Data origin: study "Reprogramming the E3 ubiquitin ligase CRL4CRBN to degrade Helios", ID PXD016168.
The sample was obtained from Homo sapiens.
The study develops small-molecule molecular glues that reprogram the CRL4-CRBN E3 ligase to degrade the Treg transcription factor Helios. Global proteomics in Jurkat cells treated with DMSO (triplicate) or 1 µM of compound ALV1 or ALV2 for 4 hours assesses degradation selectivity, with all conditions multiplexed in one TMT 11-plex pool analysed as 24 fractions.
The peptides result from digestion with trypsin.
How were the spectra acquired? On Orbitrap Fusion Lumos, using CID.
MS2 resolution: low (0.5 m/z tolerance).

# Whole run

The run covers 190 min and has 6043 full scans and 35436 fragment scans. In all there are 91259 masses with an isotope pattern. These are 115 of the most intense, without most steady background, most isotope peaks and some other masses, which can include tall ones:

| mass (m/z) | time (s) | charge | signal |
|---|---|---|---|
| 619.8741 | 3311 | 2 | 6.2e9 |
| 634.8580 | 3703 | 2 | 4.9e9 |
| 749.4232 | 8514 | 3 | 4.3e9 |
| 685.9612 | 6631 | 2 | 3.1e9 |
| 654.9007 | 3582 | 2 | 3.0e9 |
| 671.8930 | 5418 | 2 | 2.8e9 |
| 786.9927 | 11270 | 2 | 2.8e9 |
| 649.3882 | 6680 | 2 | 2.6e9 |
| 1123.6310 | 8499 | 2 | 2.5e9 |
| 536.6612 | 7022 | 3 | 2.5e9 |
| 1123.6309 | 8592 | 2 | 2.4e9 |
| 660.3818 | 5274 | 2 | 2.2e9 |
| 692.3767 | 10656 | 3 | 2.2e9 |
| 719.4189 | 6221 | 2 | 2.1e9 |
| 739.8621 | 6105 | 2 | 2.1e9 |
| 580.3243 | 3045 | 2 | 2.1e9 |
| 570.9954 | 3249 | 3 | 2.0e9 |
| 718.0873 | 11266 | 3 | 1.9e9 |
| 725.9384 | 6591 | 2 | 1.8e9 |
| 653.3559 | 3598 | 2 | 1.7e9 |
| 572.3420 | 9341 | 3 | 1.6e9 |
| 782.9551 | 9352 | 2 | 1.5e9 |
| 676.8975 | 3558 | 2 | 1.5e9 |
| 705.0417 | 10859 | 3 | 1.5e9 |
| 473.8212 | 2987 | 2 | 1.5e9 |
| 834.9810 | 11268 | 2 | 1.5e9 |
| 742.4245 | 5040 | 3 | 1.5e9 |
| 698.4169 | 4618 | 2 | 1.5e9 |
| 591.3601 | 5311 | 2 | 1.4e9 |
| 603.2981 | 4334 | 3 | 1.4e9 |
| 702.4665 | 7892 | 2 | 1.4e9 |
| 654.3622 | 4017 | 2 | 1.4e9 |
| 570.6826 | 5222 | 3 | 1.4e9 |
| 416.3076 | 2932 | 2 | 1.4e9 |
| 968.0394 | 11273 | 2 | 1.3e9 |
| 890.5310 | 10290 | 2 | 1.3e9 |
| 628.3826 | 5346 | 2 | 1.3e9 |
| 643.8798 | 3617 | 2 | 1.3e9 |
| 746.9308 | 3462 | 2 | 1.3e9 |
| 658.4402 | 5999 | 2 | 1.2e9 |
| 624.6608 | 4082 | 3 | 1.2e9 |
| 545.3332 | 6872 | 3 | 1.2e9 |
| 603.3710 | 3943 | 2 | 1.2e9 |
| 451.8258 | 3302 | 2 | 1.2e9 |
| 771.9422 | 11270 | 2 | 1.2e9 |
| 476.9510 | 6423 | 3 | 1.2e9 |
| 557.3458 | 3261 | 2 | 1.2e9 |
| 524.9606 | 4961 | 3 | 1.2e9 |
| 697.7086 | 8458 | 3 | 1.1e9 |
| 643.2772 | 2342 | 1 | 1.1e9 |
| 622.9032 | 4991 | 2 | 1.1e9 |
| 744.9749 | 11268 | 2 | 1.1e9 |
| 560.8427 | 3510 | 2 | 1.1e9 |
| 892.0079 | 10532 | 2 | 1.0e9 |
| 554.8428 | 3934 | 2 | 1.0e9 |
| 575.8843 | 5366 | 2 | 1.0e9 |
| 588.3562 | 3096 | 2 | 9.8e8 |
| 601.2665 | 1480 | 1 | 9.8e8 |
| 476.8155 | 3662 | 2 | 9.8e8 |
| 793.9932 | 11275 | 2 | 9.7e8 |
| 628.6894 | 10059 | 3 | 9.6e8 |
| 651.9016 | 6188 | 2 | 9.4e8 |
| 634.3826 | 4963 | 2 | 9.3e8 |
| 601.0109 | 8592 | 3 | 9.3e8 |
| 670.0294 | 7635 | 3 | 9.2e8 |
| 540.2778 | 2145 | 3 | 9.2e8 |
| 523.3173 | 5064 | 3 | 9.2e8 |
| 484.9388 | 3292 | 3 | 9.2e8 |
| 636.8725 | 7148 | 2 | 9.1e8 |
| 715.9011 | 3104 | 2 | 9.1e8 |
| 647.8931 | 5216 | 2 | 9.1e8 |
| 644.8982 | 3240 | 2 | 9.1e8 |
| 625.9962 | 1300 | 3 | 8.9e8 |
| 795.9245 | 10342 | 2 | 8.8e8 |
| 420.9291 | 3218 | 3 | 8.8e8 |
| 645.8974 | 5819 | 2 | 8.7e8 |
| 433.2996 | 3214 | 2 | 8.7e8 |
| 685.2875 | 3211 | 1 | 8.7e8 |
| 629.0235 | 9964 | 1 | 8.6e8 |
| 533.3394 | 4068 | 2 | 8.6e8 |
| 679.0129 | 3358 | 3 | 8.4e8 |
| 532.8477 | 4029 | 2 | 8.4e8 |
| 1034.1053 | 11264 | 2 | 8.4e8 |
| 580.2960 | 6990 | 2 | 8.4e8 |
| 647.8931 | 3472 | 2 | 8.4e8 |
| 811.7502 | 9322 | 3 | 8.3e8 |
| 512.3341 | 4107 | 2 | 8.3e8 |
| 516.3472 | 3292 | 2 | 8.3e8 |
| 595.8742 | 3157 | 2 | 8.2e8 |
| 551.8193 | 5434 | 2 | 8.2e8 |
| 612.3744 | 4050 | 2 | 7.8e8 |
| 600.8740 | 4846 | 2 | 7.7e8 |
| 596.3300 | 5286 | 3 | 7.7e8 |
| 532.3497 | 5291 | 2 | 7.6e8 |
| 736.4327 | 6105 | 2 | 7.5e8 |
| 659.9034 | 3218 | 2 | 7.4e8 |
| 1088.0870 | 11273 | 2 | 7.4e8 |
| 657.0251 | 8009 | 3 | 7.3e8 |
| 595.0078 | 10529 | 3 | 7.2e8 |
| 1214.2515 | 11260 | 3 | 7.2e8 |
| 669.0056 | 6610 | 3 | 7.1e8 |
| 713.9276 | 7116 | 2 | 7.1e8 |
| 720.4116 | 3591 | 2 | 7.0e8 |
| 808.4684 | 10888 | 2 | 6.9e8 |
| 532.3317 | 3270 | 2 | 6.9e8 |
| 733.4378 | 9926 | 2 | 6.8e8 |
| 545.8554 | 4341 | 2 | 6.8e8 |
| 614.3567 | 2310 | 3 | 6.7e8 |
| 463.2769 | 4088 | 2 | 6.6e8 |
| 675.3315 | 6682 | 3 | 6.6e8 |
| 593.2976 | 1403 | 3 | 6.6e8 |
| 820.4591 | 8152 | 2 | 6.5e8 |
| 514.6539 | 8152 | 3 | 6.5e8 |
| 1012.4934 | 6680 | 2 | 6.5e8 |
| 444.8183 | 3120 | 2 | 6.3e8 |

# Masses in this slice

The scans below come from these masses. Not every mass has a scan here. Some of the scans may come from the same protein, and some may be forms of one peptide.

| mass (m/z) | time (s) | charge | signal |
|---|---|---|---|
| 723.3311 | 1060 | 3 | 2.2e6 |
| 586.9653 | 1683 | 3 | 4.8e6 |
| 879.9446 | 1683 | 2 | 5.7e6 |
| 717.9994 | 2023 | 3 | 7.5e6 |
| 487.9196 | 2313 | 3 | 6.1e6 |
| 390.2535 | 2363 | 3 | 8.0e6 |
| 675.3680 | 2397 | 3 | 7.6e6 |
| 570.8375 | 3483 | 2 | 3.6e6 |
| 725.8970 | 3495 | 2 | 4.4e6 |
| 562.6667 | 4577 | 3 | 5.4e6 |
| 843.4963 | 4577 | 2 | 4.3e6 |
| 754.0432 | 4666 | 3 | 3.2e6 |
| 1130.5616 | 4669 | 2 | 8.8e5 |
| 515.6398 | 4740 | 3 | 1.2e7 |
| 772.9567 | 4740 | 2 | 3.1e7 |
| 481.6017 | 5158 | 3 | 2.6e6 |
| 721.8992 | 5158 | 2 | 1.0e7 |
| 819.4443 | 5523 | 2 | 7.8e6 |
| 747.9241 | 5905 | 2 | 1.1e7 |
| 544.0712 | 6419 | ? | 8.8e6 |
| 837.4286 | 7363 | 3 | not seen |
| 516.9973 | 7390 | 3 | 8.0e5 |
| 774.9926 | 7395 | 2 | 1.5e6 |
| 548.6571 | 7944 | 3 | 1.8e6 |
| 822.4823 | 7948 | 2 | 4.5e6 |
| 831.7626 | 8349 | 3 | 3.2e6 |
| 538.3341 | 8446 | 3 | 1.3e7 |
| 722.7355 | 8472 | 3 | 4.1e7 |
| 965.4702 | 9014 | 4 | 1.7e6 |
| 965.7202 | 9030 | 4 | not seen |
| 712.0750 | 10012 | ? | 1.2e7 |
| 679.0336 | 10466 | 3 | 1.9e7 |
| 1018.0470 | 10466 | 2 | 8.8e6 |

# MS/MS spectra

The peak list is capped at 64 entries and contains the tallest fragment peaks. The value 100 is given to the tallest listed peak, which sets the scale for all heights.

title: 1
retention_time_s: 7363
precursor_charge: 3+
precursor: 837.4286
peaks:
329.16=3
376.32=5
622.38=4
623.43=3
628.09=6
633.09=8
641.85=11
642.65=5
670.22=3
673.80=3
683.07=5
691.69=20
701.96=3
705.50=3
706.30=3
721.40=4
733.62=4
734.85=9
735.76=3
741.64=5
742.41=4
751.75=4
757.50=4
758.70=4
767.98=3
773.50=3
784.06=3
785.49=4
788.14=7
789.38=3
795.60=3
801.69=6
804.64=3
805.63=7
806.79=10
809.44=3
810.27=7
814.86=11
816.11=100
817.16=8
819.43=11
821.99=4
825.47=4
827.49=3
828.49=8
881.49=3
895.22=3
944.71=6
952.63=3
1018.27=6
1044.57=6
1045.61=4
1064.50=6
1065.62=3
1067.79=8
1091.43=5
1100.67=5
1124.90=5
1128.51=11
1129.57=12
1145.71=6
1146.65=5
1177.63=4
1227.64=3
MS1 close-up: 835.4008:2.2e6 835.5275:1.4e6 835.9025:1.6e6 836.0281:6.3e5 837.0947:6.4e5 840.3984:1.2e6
ID: (+229.16)-VWIESAETHVSC(+57.02)C(+57.02)VM(+15.99)VK(+229.16) picked at isotope +1
Match confidence: confident
Protein: DNA polymerase alpha catalytic subunit (POLA1, P09884)
What each peak is:
b1 329.16
y1 376.32
y3 622.38
b9^2+ 641.85
b10^2+ 691.69
y4 721.40
b11^2+ 734.85
b4 757.50
b12^2+ 814.86
y5 881.49
b7 1044.57
b7 M+1 1045.61
y7 1128.51
b8 1145.71
b8 M+1 1146.65
y8 1227.64

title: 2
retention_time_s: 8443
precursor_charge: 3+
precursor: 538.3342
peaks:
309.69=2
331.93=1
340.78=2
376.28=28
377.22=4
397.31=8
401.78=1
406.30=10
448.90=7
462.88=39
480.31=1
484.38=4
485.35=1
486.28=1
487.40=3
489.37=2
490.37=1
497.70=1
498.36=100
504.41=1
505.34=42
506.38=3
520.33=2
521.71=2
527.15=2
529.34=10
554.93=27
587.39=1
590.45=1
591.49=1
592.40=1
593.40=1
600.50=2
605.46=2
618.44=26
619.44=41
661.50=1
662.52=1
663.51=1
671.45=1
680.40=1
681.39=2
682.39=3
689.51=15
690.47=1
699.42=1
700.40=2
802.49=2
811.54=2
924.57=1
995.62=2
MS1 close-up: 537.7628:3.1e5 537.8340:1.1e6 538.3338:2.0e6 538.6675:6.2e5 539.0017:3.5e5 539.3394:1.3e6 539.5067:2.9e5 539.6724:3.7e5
ID: (+229.16)-LHISMLALEK(+229.16)
Match confidence: confident
Protein: WD repeat-containing protein 47 (WDR47, O94967)
What each peak is:
y1 376.28
y1 M+1 377.22
b5-H2O^2+ 397.31
b5^2+ 406.30
b6^2+ 462.88
y2-H2O 487.40
b7-H2O^2+ 489.37
b7^2+ 498.36
y2 505.34
y2 M+1 506.38
b8^2+ 554.93
y3 618.44
b9^2+ 619.44
y4 689.51
y4 M+1 690.47
b5 811.54
b7 995.62

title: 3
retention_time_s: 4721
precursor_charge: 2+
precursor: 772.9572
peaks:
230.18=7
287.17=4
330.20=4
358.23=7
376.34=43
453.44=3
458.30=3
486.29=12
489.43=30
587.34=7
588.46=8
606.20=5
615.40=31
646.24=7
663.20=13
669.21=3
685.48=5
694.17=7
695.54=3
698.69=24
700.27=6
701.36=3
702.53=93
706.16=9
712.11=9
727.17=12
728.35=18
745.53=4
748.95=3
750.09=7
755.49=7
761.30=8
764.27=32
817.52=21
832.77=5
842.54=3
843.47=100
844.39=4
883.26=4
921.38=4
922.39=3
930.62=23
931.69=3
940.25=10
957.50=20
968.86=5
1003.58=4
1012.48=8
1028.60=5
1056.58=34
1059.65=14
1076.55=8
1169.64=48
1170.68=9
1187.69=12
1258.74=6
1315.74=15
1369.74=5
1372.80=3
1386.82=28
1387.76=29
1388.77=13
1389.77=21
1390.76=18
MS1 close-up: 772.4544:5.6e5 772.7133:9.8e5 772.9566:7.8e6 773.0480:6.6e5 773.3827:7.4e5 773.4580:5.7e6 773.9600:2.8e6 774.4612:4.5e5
ID: (+229.16)-GAQELDNVIK(+229.16)
Match confidence: confident
Protein: Src kinase-associated phosphoprotein 1 (SKAP1, Q86WV1)
What each peak is:
b1 287.17
a2 330.20
b2 358.23
y1 376.34
a3 458.30
b3 486.29
y2 489.43
a4 587.34
y3 588.46
b4 615.40
y4-NH3 685.48
y4 702.53
b5 728.35
precursor-H2O^2+ 764.27
y5 817.52
b6 843.47
b6 M+1 844.39
y6 930.62
y6 M+1 931.69
b7 957.50
a8 1028.60
b8 1056.58
y7 1059.65
b9 1169.64
y8 1187.69
y9 1258.74

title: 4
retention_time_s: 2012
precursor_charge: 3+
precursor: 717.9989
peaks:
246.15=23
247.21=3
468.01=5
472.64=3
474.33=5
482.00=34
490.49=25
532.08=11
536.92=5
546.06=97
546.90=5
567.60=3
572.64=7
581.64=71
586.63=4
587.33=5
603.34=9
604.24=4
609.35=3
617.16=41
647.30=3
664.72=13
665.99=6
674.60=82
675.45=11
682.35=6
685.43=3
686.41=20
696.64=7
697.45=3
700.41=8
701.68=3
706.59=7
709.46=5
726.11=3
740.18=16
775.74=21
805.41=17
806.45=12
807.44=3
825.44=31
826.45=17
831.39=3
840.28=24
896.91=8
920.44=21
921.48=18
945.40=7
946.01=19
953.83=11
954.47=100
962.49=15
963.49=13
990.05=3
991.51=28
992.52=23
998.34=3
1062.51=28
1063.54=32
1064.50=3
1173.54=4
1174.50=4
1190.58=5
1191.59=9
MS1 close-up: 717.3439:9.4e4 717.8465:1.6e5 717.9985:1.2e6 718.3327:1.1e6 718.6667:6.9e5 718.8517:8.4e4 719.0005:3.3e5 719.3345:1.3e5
ID: (+229.16)-EYSSEHQAADMAEIDAR
Match confidence: confident
Protein: Centrosomal protein CCDC61 (CCDC61, Q9Y6R9)
What each peak is:
y2 246.15
y4 474.33
b6^2+ 482.00
y10^2+ 532.08
b7^2+ 546.06
b8^2+ 581.64
y5 603.34
y5 M+1 604.24
b3 609.35
b9^2+ 617.16
y12^2+ 664.72
b10^2+ 674.60
b11^2+ 740.18
b12^2+ 775.74
y7 805.41
b5 825.44
b5 M+1 826.45
b13^2+ 840.28
y8 920.44
b15^2+ 953.83
b6 962.49
y9 991.51
y10 1062.51
y11-NH3 1173.54
y11 1190.58

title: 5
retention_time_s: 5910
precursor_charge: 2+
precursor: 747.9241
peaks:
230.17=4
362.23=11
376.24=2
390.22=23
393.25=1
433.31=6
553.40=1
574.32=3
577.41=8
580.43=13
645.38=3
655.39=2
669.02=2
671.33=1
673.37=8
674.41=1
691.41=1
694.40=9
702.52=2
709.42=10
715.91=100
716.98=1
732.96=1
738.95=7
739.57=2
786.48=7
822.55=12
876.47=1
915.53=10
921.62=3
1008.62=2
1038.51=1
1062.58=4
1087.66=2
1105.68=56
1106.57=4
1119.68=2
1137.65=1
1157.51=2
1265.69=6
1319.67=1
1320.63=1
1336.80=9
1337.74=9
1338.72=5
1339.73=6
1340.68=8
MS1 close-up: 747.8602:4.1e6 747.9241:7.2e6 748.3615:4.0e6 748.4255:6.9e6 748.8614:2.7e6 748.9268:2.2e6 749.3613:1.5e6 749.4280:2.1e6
ID: (+229.16)-C(+57.02)PSVIEFGK(+229.16)
Match confidence: confident
Protein: Histone acetyltransferase KAT6A (KAT6A, Q92794)
What each peak is:
a1 362.23
y1 376.24
b1 390.22
y2 433.31
b3 574.32
y3 580.43
a4 645.38
b4-H2O 655.39
b4 673.37
b4 M+1 674.41
y4-H2O 691.41
y4 709.42
precursor-H2O^2+ 738.95
b5 786.48
y5 822.55
b6 915.53
y6 921.62
b7 1062.58
y8-H2O 1087.66
y8 1105.68
y8 M+1 1106.57
b8 1119.68

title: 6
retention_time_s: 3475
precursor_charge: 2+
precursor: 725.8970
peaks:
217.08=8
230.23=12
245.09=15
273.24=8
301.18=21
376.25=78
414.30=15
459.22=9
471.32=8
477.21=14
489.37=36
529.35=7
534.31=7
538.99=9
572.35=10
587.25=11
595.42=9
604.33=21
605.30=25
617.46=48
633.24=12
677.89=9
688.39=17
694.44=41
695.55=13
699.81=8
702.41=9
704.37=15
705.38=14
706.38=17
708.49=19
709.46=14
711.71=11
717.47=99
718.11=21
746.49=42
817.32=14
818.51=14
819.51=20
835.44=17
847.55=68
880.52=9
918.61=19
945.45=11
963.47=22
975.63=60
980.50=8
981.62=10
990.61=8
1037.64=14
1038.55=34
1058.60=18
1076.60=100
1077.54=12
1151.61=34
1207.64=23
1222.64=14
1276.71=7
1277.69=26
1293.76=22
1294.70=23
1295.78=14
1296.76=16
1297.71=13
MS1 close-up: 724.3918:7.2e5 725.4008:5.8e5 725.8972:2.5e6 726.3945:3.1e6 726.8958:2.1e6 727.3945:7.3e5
ID: (+229.16)-ALGTFVGNSAER
Match confidence: confident
Protein: Regulatory-associated protein of mTOR (RPTOR, Q8N122)
What each peak is:
a1 273.24
b1 301.18
b2 414.30
b3 471.32
b4 572.35
y6 633.24
y9-NH3 963.47
y9 980.50
y10 1037.64
b9-H2O 1058.60
b9 1076.60
b9 M+1 1077.54
b11 1276.71

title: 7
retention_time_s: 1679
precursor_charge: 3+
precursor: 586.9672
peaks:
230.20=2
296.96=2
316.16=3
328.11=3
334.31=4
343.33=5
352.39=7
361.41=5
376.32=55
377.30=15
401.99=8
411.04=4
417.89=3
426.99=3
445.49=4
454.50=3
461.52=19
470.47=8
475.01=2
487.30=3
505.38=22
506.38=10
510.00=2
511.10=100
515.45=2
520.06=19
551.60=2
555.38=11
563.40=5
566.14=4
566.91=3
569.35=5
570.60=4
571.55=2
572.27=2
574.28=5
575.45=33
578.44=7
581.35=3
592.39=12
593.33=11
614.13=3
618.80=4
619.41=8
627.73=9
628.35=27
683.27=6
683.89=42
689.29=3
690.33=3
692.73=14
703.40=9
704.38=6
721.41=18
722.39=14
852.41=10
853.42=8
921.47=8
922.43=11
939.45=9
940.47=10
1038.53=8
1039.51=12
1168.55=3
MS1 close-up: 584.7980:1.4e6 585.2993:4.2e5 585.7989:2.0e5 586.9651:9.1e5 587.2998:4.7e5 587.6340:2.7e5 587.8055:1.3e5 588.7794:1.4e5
ID: (+229.16)-EQDSYSVESEK(+229.16)
Match confidence: confident
Protein: Histone acetyltransferase KAT6A (KAT6A, Q92794)
What each peak is:
y4^2+ 361.41
y1 376.32
y1 M+1 377.30
b5-H2O^2+ 417.89
y6^2+ 454.50
b6-H2O^2+ 461.52
b6^2+ 470.47
y2 505.38
y2 M+1 506.38
b7-H2O^2+ 511.10
b7^2+ 520.06
b8-H2O^2+ 575.45
y3 592.39
b9-H2O^2+ 618.80
b9^2+ 627.73
b4 689.29
y4-H2O 703.40
y4 721.41
b5 852.41
b6-H2O 921.47
b6-NH3 922.43
b6 939.45
b7 1038.53

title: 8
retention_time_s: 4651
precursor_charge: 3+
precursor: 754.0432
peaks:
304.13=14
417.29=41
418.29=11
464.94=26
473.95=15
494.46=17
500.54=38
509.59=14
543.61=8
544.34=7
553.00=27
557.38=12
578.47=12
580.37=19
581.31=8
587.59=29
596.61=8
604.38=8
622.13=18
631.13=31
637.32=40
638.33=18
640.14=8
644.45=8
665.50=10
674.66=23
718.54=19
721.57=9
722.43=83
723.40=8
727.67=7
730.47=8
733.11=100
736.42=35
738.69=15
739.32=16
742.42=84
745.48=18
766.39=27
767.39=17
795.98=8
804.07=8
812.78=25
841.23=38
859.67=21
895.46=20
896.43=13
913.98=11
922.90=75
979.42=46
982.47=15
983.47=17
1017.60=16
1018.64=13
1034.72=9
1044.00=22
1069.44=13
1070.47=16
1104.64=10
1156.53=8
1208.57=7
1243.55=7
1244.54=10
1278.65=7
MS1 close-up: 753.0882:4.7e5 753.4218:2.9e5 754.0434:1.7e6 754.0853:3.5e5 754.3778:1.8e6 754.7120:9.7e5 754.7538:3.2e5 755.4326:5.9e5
ID: (+229.16)-ITLSSQSASSSSEEGYLER
Match confidence: confident
Protein: Histone acetyltransferase KAT6A (KAT6A, Q92794)
What each peak is:
y2 304.13
y3 417.29
y3 M+1 418.29
b9^2+ 553.00
b3 557.38
y4 580.37
y4 M+1 581.31
b10-H2O^2+ 587.59
b10^2+ 596.61
b11-H2O^2+ 631.13
y5 637.32
y5 M+1 638.33
b11^2+ 640.14
b4 644.45
y6 766.39
y6 M+1 767.39
b14^2+ 812.78
b15^2+ 841.23
b6 859.67
y7 895.46
y7 M+1 896.43
b16^2+ 922.90
b17^2+ 979.42
y8 982.47
b8 1017.60
b8 M+1 1018.64
b18-H2O^2+ 1034.72
b18^2+ 1044.00
y9 1069.44
b9 1104.64
y10 1156.53
y11 1243.55
b11 1278.65

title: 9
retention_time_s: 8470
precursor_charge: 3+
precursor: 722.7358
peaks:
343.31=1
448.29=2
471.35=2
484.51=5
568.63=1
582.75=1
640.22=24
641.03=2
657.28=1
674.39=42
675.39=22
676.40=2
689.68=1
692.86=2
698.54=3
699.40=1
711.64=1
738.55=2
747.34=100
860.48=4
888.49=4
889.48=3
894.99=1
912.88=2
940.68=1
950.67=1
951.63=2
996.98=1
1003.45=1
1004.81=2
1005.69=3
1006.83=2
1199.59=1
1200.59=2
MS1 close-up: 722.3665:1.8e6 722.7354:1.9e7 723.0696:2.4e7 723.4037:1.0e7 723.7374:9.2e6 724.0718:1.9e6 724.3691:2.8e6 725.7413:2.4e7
ID: (+229.16)-LQLNLRPVDVDPEC(+57.02)LR
Match confidence: confident
Protein: Histone acetyltransferase KAT6A (KAT6A, Q92794)
What each peak is:
b9^2+ 640.22
y5 674.39
y5 M+1 675.39
b4 698.54
b4 M+1 699.40
b11^2+ 747.34
b13^2+ 860.48
y7 888.49
y7 M+1 889.48
y10 1199.59

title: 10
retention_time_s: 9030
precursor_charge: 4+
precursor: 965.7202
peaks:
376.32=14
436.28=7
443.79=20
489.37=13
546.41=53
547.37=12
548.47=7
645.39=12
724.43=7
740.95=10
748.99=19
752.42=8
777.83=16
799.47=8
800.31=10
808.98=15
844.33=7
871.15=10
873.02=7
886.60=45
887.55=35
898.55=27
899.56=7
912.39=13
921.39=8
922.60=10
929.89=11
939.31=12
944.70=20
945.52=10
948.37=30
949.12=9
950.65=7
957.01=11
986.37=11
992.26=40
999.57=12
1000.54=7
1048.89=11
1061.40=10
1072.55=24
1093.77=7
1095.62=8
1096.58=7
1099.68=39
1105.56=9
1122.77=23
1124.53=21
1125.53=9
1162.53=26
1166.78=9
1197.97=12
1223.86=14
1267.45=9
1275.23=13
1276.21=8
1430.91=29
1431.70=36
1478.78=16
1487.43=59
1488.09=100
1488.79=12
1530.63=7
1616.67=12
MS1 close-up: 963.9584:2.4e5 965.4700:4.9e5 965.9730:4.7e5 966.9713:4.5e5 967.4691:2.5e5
ID: (+229.16)-EETYDDIDGFDSPSC(+57.02)GSQC(+57.02)RPTILPGSVGIK(+229.16) picked at isotope +1
Match confidence: leaning
Close rivals: (+229.16)-EETYDDIDGFDSPSC(+57.02)GSQ(+0.98)C(+57.02)RPTILPGSVGIK(+229.16) (doubtful)
A deamidated peptide is hard to tell from a heavier isotope of the unmodified one.
Protein: Src kinase-associated phosphoprotein 1 (SKAP1, Q86WV1)
What each peak is, taking the likeliest candidate:
y1 376.32
y7^2+ 443.79
y2 489.37
y3 546.41
y3 M+1 547.37
y4 645.39
a4 724.43
b4 752.42
y20^3+ 777.83
b12^2+ 808.98
y7 886.60
y15^2+ 921.39
y8 999.57
b7 1095.62
b7 M+1 1096.58
b9 1267.45
b20^2+ 1275.23
b24^2+ 1487.43
b12 1616.67

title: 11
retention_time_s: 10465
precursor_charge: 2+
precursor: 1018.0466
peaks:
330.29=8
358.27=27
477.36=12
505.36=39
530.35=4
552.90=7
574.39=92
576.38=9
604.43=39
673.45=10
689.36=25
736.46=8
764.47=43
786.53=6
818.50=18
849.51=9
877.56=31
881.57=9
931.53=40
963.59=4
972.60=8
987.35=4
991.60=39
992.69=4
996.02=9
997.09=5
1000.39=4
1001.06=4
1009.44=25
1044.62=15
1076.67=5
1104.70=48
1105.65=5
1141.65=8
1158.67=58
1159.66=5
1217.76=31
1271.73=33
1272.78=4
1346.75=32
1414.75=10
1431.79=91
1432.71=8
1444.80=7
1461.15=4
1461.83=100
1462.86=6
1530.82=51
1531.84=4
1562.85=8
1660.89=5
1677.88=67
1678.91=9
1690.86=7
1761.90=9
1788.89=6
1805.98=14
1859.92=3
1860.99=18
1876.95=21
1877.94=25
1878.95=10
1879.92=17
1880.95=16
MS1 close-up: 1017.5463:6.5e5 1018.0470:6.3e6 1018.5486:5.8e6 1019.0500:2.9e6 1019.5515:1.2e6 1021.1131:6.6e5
ID: (+229.16)-QFVC(+57.02)INILEDTQAVR
Match confidence: confident
Protein: WD repeat-containing protein 47 (WDR47, O94967)
What each peak is:
a1 330.29
b1 358.27
a2 477.36
b2 505.36
y5 574.39
a3 576.38
b3 604.43
y6 689.36
a4 736.46
b4 764.47
y7 818.50
a5 849.51
b5 877.56
y8 931.53
a6 963.59
b6 991.60
b6 M+1 992.69
y9 1044.62
a7 1076.67
b7 1104.70
b7 M+1 1105.65
y10-NH3 1141.65
y10 1158.67
y10 M+1 1159.66
b8 1217.76
y11 1271.73
y11 M+1 1272.78
b9 1346.75
y12-NH3 1414.75
y12 1431.79
y12 M+1 1432.71
b10-NH3 1444.80
b10 1461.83
b10 M+1 1462.86
y13 1530.82
y13 M+1 1531.84
b11 1562.85
y14-NH3 1660.89
y14 1677.88
y14 M+1 1678.91
b12 1690.86
b13 1761.90
b14 1860.99

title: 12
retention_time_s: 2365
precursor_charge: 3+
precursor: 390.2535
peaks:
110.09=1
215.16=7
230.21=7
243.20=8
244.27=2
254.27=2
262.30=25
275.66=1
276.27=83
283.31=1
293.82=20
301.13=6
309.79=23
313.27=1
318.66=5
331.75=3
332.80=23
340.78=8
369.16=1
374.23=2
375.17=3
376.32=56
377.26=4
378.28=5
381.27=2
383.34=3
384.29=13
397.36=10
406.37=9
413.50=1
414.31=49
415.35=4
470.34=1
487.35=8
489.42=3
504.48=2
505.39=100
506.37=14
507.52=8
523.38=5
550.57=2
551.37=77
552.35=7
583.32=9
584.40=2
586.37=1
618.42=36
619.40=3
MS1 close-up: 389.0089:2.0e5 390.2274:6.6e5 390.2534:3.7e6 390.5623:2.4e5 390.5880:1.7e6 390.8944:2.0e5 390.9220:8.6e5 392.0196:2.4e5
ID: no reliable match

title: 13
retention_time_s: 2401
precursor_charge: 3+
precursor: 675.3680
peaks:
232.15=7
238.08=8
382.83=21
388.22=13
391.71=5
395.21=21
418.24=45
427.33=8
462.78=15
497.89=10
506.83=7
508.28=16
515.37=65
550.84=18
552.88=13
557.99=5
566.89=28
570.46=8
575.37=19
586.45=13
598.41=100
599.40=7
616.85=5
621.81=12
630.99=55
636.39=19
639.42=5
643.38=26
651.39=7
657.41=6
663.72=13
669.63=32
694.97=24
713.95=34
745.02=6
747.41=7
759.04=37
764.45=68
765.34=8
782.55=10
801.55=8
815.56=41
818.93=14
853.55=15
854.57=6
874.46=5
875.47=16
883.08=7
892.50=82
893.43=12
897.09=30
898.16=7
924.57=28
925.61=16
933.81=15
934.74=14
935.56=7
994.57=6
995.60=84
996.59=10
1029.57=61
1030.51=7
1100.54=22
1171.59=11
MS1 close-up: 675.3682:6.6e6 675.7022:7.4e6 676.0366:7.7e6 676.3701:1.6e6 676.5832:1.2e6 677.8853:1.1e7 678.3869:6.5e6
ID: (+229.16)-SAPLPSAAAHQQQLYGR
Match confidence: confident
Protein: Histone acetyltransferase KAT6A (KAT6A, Q92794)
What each peak is:
y2 232.15
y6^2+ 382.83
b2 388.22
y3 395.21
b8^2+ 462.78
y4 508.28
y8^2+ 515.37
y9^2+ 550.84
b10-H2O^2+ 557.99
b10^2+ 566.89
a4 570.46
y10^2+ 586.45
b4 598.41
b4 M+1 599.40
y11^2+ 621.81
b11^2+ 630.99
y5 636.39
precursor-H2O^3+ 669.63
b12^2+ 694.97
y13^2+ 713.95
y6-NH3 747.41
b13^2+ 759.04
y6 764.45
y6 M+1 765.34
b6 782.55
b14^2+ 815.56
y15^2+ 818.93
b7 853.55
y7-H2O 874.46
y7-NH3 875.47
y7 892.50
y7 M+1 893.43
b15^2+ 897.09
b8 924.57
b9 995.60
b9 M+1 996.59
y8 1029.57
y8 M+1 1030.51
y9 1100.54
y10 1171.59

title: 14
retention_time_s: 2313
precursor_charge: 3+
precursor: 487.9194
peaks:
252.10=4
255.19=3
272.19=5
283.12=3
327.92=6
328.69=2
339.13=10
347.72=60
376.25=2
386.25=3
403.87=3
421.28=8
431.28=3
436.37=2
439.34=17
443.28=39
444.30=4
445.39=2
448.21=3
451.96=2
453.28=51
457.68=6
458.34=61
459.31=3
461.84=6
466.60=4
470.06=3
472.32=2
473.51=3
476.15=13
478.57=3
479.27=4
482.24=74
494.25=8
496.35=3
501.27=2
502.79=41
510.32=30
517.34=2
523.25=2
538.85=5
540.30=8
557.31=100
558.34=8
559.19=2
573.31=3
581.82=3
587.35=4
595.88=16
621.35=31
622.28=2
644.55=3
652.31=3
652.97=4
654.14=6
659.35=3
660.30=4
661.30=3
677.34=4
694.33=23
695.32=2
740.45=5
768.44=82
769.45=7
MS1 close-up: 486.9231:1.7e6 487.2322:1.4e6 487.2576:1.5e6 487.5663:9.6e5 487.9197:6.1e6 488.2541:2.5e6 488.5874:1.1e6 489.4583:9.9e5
ID: (+229.16)-LDYFHNGNPR
Match confidence: confident
Protein: Regulatory-associated protein of mTOR (RPTOR, Q8N122)
What each peak is:
y2-NH3 255.19
y2 272.19
y6^2+ 347.72
y3 386.25
y7^2+ 421.28
y4 443.28
b5^2+ 453.28
b2 458.34
b2 M+1 459.31
precursor-H2O^3+ 482.24
y8^2+ 502.79
b6^2+ 510.32
y5-NH3 540.30
y5 557.31
y5 M+1 558.34
b8^2+ 595.88
b3 621.35
b3 M+1 622.28
y6 694.33
y6 M+1 695.32
b4 768.44
b4 M+1 769.45

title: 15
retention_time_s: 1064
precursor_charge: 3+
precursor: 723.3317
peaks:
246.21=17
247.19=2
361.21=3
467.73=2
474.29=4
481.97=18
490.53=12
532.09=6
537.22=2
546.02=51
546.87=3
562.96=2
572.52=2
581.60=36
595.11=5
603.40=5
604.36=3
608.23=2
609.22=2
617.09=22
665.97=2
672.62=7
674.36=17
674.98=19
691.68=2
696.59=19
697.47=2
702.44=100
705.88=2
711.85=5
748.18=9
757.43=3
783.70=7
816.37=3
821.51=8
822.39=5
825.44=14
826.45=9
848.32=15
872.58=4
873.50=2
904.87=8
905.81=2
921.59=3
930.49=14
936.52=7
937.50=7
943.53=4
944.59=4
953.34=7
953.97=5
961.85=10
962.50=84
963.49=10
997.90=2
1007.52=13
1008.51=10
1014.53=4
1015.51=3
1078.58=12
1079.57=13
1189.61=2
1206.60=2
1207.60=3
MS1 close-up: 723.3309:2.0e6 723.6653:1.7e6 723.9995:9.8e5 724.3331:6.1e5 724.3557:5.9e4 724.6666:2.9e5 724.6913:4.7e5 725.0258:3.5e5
Compared with scan 4, the neutral mass is about 16.00 Da heavier. The peaks in common include that scan's b6, b6^2+, b7^2+, b8^2+, b9^2+, y2, y4 and y5. Shifted by that mass, divided by the ion's charge: scan 4's b11^2+ to 748.18, b13^2+ to 848.32, b15^2+ to 961.85, y7 to 821.51, y8 to 936.52.
ID: (+229.16)-EYSSEHQAADM(+15.99)AEIDAR
Match confidence: confident
Protein: Centrosomal protein CCDC61 (CCDC61, Q9Y6R9)
What each peak is:
y2 246.21
y3 361.21
y4 474.29
b6^2+ 481.97
b7^2+ 546.02
b8^2+ 581.60
y5 603.40
b3 609.22
b9^2+ 617.09
y12^2+ 672.62
y6 674.36
b11^2+ 748.18
y7 821.51
y7 M+1 822.39
b5 825.44
b5 M+1 826.45
b13^2+ 848.32
y8 936.52
b15^2+ 961.85
b6 962.50
b6 M+1 963.49
y9 1007.52
y9 M+1 1008.51
y10 1078.58
y11 1206.60

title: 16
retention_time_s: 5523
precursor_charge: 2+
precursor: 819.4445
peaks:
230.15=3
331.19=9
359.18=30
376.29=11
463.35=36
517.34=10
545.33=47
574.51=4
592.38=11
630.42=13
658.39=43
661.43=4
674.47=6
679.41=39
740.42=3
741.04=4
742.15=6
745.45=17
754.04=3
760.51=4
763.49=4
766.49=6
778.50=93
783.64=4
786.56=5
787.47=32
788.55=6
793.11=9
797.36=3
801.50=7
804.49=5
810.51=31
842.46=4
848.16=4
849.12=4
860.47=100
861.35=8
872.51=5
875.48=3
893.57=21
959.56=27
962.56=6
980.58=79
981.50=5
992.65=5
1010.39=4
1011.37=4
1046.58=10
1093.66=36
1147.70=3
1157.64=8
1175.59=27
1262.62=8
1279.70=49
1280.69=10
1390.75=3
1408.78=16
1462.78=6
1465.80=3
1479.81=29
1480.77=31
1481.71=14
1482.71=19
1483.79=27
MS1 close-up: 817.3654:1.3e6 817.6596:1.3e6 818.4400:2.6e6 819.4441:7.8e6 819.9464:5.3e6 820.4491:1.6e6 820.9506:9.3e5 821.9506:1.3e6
ID: (+229.16)-EWISDVSESK(+229.16)
Match confidence: confident
Protein: Poly(A) polymerase gamma (PAPOLG, Q9BWT3)
What each peak is:
a1 331.19
b1 359.18
y1 376.29
y2 463.35
a2 517.34
b2 545.33
y3-H2O 574.51
y3 592.38
a3 630.42
b3 658.39
y4-H2O 661.43
y4 679.41
b4 745.45
y5-H2O 760.51
y5 778.50
precursor-H2O^2+ 810.51
b5-H2O 842.46
b5 860.47
b5 M+1 861.35
y6-H2O 875.48
y6 893.57
b6 959.56
y7-H2O 962.56
y7 980.58
y7 M+1 981.50
b7 1046.58
y8 1093.66
a8 1147.70
b8-H2O 1157.64
b8 1175.59
b9 1262.62
y9 1279.70
y9 M+1 1280.69

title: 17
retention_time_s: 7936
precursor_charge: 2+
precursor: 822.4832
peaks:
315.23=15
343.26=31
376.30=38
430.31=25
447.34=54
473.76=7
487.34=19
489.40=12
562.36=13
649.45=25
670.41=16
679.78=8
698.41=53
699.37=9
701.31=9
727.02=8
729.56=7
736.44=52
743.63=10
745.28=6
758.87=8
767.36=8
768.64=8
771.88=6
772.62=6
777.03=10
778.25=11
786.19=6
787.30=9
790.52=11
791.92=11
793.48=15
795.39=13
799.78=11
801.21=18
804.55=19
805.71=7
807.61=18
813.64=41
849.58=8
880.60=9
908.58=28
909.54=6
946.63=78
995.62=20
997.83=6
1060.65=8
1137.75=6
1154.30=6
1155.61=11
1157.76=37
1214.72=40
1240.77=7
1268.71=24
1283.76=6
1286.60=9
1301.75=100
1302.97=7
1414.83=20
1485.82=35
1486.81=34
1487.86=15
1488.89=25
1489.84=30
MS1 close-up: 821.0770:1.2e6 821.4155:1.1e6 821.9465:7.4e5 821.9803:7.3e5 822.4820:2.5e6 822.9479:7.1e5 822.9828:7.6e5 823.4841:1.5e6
ID: (+229.16)-ISGPNPLSC(+57.02)LK(+229.16)
Match confidence: confident
Protein: rRNA-processing protein UTP23 homolog (UTP23, Q9BRU9)
What each peak is:
a1 315.23
b1 343.26
y1 376.30
b2 430.31
y6^2+ 473.76
b3 487.34
y2 489.40
y3 649.45
a5 670.41
b5 698.41
b5 M+1 699.37
y4 736.44
b6 795.39
precursor-H2O^2+ 813.64
y5 849.58
a7 880.60
b7 908.58
b7 M+1 909.54
y6 946.63
b8 995.62
y7 1060.65
b9-H2O 1137.75
b9 1155.61
y8 1157.76
y9 1214.72
a10 1240.77
b10 1268.71
y10-H2O 1283.76
y10 1301.75

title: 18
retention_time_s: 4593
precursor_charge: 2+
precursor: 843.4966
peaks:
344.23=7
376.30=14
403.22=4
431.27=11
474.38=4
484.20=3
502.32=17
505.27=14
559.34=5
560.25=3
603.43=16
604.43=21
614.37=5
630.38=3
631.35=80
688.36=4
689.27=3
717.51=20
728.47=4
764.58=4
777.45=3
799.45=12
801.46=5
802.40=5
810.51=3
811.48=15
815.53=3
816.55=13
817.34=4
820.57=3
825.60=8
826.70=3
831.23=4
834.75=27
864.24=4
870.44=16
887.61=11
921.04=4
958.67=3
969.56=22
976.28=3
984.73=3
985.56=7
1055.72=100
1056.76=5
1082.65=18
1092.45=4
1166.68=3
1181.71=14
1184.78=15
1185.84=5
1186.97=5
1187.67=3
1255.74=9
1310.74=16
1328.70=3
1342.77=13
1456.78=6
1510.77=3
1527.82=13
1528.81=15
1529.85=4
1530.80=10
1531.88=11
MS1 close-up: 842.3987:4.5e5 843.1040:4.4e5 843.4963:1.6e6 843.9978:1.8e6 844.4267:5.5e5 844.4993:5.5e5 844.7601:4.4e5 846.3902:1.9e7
ID: (+229.16)-NSAEPAAVIVEK(+229.16)
Match confidence: confident
Protein: Poly(A) polymerase gamma (PAPOLG, Q9BWT3)
What each peak is:
b1 344.23
y1 376.30
a2 403.22
b2 431.27
a3 474.38
b3-H2O 484.20
b3 502.32
y2 505.27
a4 603.43
y3 604.43
b4-NH3 614.37
b4 631.35
y4 717.51
b5 728.47
b6 799.45
y5 816.55
precursor-H2O^2+ 834.75
b7 870.44
y6 887.61
y7 958.67
b8 969.56
y8 1055.72
y8 M+1 1056.76
b9 1082.65
y9-H2O 1166.68
b10 1181.71
y9 1184.78
y9 M+1 1185.84
y10 1255.74
b11 1310.74
y11 1342.77

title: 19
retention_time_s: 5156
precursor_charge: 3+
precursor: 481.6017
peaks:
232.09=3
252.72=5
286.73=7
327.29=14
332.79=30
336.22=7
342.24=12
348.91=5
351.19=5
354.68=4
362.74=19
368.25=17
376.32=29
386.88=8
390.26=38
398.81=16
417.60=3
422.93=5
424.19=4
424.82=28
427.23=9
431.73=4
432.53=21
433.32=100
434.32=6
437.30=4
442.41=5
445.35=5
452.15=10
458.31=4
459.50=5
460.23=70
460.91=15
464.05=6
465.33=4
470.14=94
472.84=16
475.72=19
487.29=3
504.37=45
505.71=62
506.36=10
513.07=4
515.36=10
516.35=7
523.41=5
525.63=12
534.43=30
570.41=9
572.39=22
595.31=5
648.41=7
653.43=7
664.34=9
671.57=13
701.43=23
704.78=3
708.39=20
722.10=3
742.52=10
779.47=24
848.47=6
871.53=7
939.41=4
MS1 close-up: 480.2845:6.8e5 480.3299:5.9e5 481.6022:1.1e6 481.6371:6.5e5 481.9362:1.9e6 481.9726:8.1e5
ID: (+229.16)-SMFIAC(+57.02)AGK(+229.16)
Match confidence: confident
Protein: DNA polymerase alpha catalytic subunit (POLA1, P09884)
What each peak is:
y3^2+ 252.72
y4^2+ 332.79
y5^2+ 368.25
y1 376.32
b5^2+ 390.26
y6^2+ 424.82
y2 433.32
y2 M+1 434.32
b6^2+ 470.14
precursor-H2O^3+ 475.72
y3-NH3 487.29
y3 504.37
b7^2+ 505.71
b8^2+ 534.43
b3 595.31
y4 664.34
b4 708.39
b5 779.47
y6 848.47
b6 939.41

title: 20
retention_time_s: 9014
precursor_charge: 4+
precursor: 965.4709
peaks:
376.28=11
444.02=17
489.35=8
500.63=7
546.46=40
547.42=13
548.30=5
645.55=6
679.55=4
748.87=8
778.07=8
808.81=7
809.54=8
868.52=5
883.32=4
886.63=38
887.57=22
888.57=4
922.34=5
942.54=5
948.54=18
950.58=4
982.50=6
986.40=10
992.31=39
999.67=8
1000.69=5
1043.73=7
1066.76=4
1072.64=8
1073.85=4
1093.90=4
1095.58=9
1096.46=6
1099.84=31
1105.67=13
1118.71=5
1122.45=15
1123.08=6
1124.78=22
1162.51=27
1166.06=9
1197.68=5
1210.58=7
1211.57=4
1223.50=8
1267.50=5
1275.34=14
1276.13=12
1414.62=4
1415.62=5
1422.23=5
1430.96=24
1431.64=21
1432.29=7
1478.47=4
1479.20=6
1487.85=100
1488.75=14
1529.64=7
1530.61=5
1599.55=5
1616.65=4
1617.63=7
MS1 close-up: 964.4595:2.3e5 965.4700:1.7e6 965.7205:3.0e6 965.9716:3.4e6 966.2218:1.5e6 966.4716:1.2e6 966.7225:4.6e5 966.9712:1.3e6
ID: (+229.16)-EETYDDIDGFDSPSC(+57.02)GSQC(+57.02)RPTILPGSVGIK(+229.16)
Match confidence: confident
Protein: Src kinase-associated phosphoprotein 1 (SKAP1, Q86WV1)
What each peak is:
y1 376.28
y7^2+ 444.02
y2 489.35
y8^2+ 500.63
y3 546.46
y3 M+1 547.42
y4 645.55
y19^3+ 748.87
y7-H2O 868.52
y7 886.63
y7 M+1 887.57
b6 982.50
y8 999.67
y8 M+1 1000.69
b7 1095.58
b7 M+1 1096.46
y19^2+ 1122.45
y29^3+ 1124.78
y20^2+ 1166.06
b8 1210.58
b8 M+1 1211.57
y21^2+ 1223.50
b9 1267.50
b20^2+ 1275.34
b10 1414.62
b10 M+1 1415.62
b23^2+ or y25-NH3^2+ 1430.96
b11 1529.64
b11 M+1 1530.61
b12 1616.65

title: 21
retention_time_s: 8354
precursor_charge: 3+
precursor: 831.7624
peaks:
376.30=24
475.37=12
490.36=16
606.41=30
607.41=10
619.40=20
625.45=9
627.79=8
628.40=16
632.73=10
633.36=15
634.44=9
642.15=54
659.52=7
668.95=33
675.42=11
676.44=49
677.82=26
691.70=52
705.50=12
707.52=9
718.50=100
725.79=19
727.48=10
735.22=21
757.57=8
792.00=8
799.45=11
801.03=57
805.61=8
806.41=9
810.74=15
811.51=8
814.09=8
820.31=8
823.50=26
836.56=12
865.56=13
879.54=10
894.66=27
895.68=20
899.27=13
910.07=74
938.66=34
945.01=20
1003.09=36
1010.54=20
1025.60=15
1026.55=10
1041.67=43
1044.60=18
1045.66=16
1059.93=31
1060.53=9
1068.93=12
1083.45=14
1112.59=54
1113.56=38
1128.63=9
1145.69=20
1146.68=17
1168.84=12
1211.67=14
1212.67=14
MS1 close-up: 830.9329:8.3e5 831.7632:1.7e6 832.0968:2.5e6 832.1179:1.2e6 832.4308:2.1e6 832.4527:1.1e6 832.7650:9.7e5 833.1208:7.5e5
ID: (+229.16)-VWIESAETHVSC(+57.02)C(+57.02)VMVK(+229.16)
Match confidence: confident
Protein: DNA polymerase alpha catalytic subunit (POLA1, P09884)
What each peak is:
y1 376.30
y2 475.37
y3 or y8^2+ 606.41
b3 628.40
b9^2+ 642.15
b10^2+ 691.70
y4 705.50
y10^2+ or b11-H2O^2+ 725.79
b11^2+ 735.22
b4 757.57
y5 865.56
y6 1025.60
b7 1044.60
b16^2+ 1059.93
y16^2+ 1083.45
y7 1112.59
y7 M+1 1113.56
b8 1145.69
b8 M+1 1146.68
y8 1211.67

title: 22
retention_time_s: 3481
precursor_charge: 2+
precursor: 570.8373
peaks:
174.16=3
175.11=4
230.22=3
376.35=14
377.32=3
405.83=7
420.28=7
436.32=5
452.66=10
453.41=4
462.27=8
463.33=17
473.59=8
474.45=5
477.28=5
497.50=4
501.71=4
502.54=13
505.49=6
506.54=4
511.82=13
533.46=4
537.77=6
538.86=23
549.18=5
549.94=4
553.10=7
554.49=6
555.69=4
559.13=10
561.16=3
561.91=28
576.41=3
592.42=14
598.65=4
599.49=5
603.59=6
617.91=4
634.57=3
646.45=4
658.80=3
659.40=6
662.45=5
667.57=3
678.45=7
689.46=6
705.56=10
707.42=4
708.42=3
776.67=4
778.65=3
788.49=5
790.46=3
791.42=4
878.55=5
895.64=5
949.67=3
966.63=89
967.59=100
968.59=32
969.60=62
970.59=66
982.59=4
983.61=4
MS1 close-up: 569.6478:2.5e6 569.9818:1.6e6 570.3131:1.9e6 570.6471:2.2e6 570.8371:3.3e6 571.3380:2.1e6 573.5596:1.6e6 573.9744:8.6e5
ID: not identified

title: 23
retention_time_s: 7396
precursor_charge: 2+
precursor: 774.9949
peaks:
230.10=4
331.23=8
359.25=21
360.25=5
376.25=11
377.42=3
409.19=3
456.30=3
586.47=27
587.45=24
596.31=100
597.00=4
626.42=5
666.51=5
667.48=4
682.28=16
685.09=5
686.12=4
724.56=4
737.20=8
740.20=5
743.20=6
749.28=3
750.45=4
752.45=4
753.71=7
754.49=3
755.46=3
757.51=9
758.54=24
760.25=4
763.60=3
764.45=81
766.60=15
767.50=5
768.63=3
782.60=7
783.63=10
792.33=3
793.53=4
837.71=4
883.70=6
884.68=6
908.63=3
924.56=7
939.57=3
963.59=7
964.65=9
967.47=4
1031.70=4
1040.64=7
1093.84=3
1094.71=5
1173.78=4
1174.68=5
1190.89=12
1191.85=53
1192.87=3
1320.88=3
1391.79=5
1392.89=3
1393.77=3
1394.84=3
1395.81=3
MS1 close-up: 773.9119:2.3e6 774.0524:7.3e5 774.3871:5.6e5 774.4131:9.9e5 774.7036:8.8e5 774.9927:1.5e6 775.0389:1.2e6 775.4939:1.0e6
ID: (+229.16)-EPPLTPVPLK(+229.16)
Match confidence: confident
Protein: DNA polymerase alpha catalytic subunit (POLA1, P09884)
What each peak is:
a1 331.23
b1 359.25
b1 M+1 360.25
y1 376.25
y1 M+1 377.42
b2 456.30
y3 586.47
y9^2+ 596.31
b4 666.51
b5 767.50
y5 782.60
y6 883.70
b7 963.59
y8 1093.84
y9 1190.89

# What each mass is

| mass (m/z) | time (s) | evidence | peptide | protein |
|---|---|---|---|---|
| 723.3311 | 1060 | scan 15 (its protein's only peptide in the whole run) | (+229.16)-EYSSEHQAADM(+15.99)AEIDAR | CCDC61 (rests on one peptide) |
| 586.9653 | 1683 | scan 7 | (+229.16)-EQDSYSVESEK(+229.16) | KAT6A |
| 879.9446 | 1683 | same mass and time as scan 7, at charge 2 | (+229.16)-EQDSYSVESEK(+229.16) | KAT6A |
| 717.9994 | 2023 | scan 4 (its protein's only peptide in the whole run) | (+229.16)-EYSSEHQAADMAEIDAR | CCDC61 (rests on one peptide) |
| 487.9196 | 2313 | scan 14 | (+229.16)-LDYFHNGNPR | RPTOR |
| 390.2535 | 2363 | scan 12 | not assigned | - |
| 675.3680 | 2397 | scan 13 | (+229.16)-SAPLPSAAAHQQQLYGR | KAT6A |
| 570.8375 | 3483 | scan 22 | not assigned | - |
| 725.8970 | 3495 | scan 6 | (+229.16)-ALGTFVGNSAER | RPTOR |
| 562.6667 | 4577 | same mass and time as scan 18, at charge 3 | (+229.16)-NSAEPAAVIVEK(+229.16) | PAPOLG |
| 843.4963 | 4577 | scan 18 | (+229.16)-NSAEPAAVIVEK(+229.16) | PAPOLG |
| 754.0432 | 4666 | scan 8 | (+229.16)-ITLSSQSASSSSEEGYLER | KAT6A |
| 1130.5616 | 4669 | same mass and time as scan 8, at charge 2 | (+229.16)-ITLSSQSASSSSEEGYLER | KAT6A |
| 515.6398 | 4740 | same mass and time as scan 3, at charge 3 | (+229.16)-GAQELDNVIK(+229.16) | SKAP1 |
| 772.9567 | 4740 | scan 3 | (+229.16)-GAQELDNVIK(+229.16) | SKAP1 |
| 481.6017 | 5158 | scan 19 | (+229.16)-SMFIAC(+57.02)AGK(+229.16) | POLA1 |
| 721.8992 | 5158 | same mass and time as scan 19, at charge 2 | (+229.16)-SMFIAC(+57.02)AGK(+229.16) | POLA1 |
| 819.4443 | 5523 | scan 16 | (+229.16)-EWISDVSESK(+229.16) | PAPOLG |
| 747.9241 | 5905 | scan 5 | (+229.16)-C(+57.02)PSVIEFGK(+229.16) | KAT6A |
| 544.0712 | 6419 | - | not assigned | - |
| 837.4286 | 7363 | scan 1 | (+229.16)-VWIESAETHVSC(+57.02)C(+57.02)VM(+15.99)VK(+229.16) picked at isotope +1 | POLA1 |
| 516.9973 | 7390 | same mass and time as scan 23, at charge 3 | (+229.16)-EPPLTPVPLK(+229.16) | POLA1 |
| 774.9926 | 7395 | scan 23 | (+229.16)-EPPLTPVPLK(+229.16) | POLA1 |
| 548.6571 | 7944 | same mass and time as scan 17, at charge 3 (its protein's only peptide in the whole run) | (+229.16)-ISGPNPLSC(+57.02)LK(+229.16) | UTP23 (rests on one peptide) |
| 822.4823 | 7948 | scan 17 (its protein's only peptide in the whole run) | (+229.16)-ISGPNPLSC(+57.02)LK(+229.16) | UTP23 (rests on one peptide) |
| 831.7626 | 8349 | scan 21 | (+229.16)-VWIESAETHVSC(+57.02)C(+57.02)VMVK(+229.16) | POLA1 |
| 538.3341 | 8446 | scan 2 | (+229.16)-LHISMLALEK(+229.16) | WDR47 |
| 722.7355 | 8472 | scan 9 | (+229.16)-LQLNLRPVDVDPEC(+57.02)LR | KAT6A |
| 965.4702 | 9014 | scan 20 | (+229.16)-EETYDDIDGFDSPSC(+57.02)GSQC(+57.02)RPTILPGSVGIK(+229.16) | SKAP1 |
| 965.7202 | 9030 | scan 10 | (+229.16)-EETYDDIDGFDSPSC(+57.02)GSQC(+57.02)RPTILPGSVGIK(+229.16) picked at isotope +1 (uncertain) | SKAP1 |
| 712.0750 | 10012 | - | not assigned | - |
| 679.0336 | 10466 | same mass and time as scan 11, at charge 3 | (+229.16)-QFVC(+57.02)INILEDTQAVR | WDR47 |
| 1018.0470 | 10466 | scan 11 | (+229.16)-QFVC(+57.02)INILEDTQAVR | WDR47 |

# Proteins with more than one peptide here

- Scans 1, 19, 21 and 23: 3 peptides of DNA polymerase alpha catalytic subunit (POLA1, P09884). These scans cover residues 136-144, 215-224 and 365-381 of its 1462 residues.
- Scans 2 and 11: 2 peptides of WD repeat-containing protein 47 (WDR47, O94967). These scans cover residues 27-36 and 596-610 of its 919 residues.
- Scans 3, 10 and 20: 2 peptides of Src kinase-associated phosphoprotein 1 (SKAP1, Q86WV1). These scans cover residues 101-110 and 229-259 of its 359 residues.
- Scans 5, 7, 8, 9 and 13: 5 peptides of Histone acetyltransferase KAT6A (KAT6A, Q92794). These scans cover residues 368-386, 508-516, 760-775, 823-833 and 1861-1877 of its 2004 residues.
- Scans 6 and 14: 2 peptides of Regulatory-associated protein of mTOR (RPTOR, Q8N122). These scans cover residues 622-633 and 1057-1066 of its 1335 residues.
- Scans 16 and 18: 2 peptides of Poly(A) polymerase gamma (PAPOLG, Q9BWT3). These scans cover residues 73-82 and 561-572 of its 736 residues.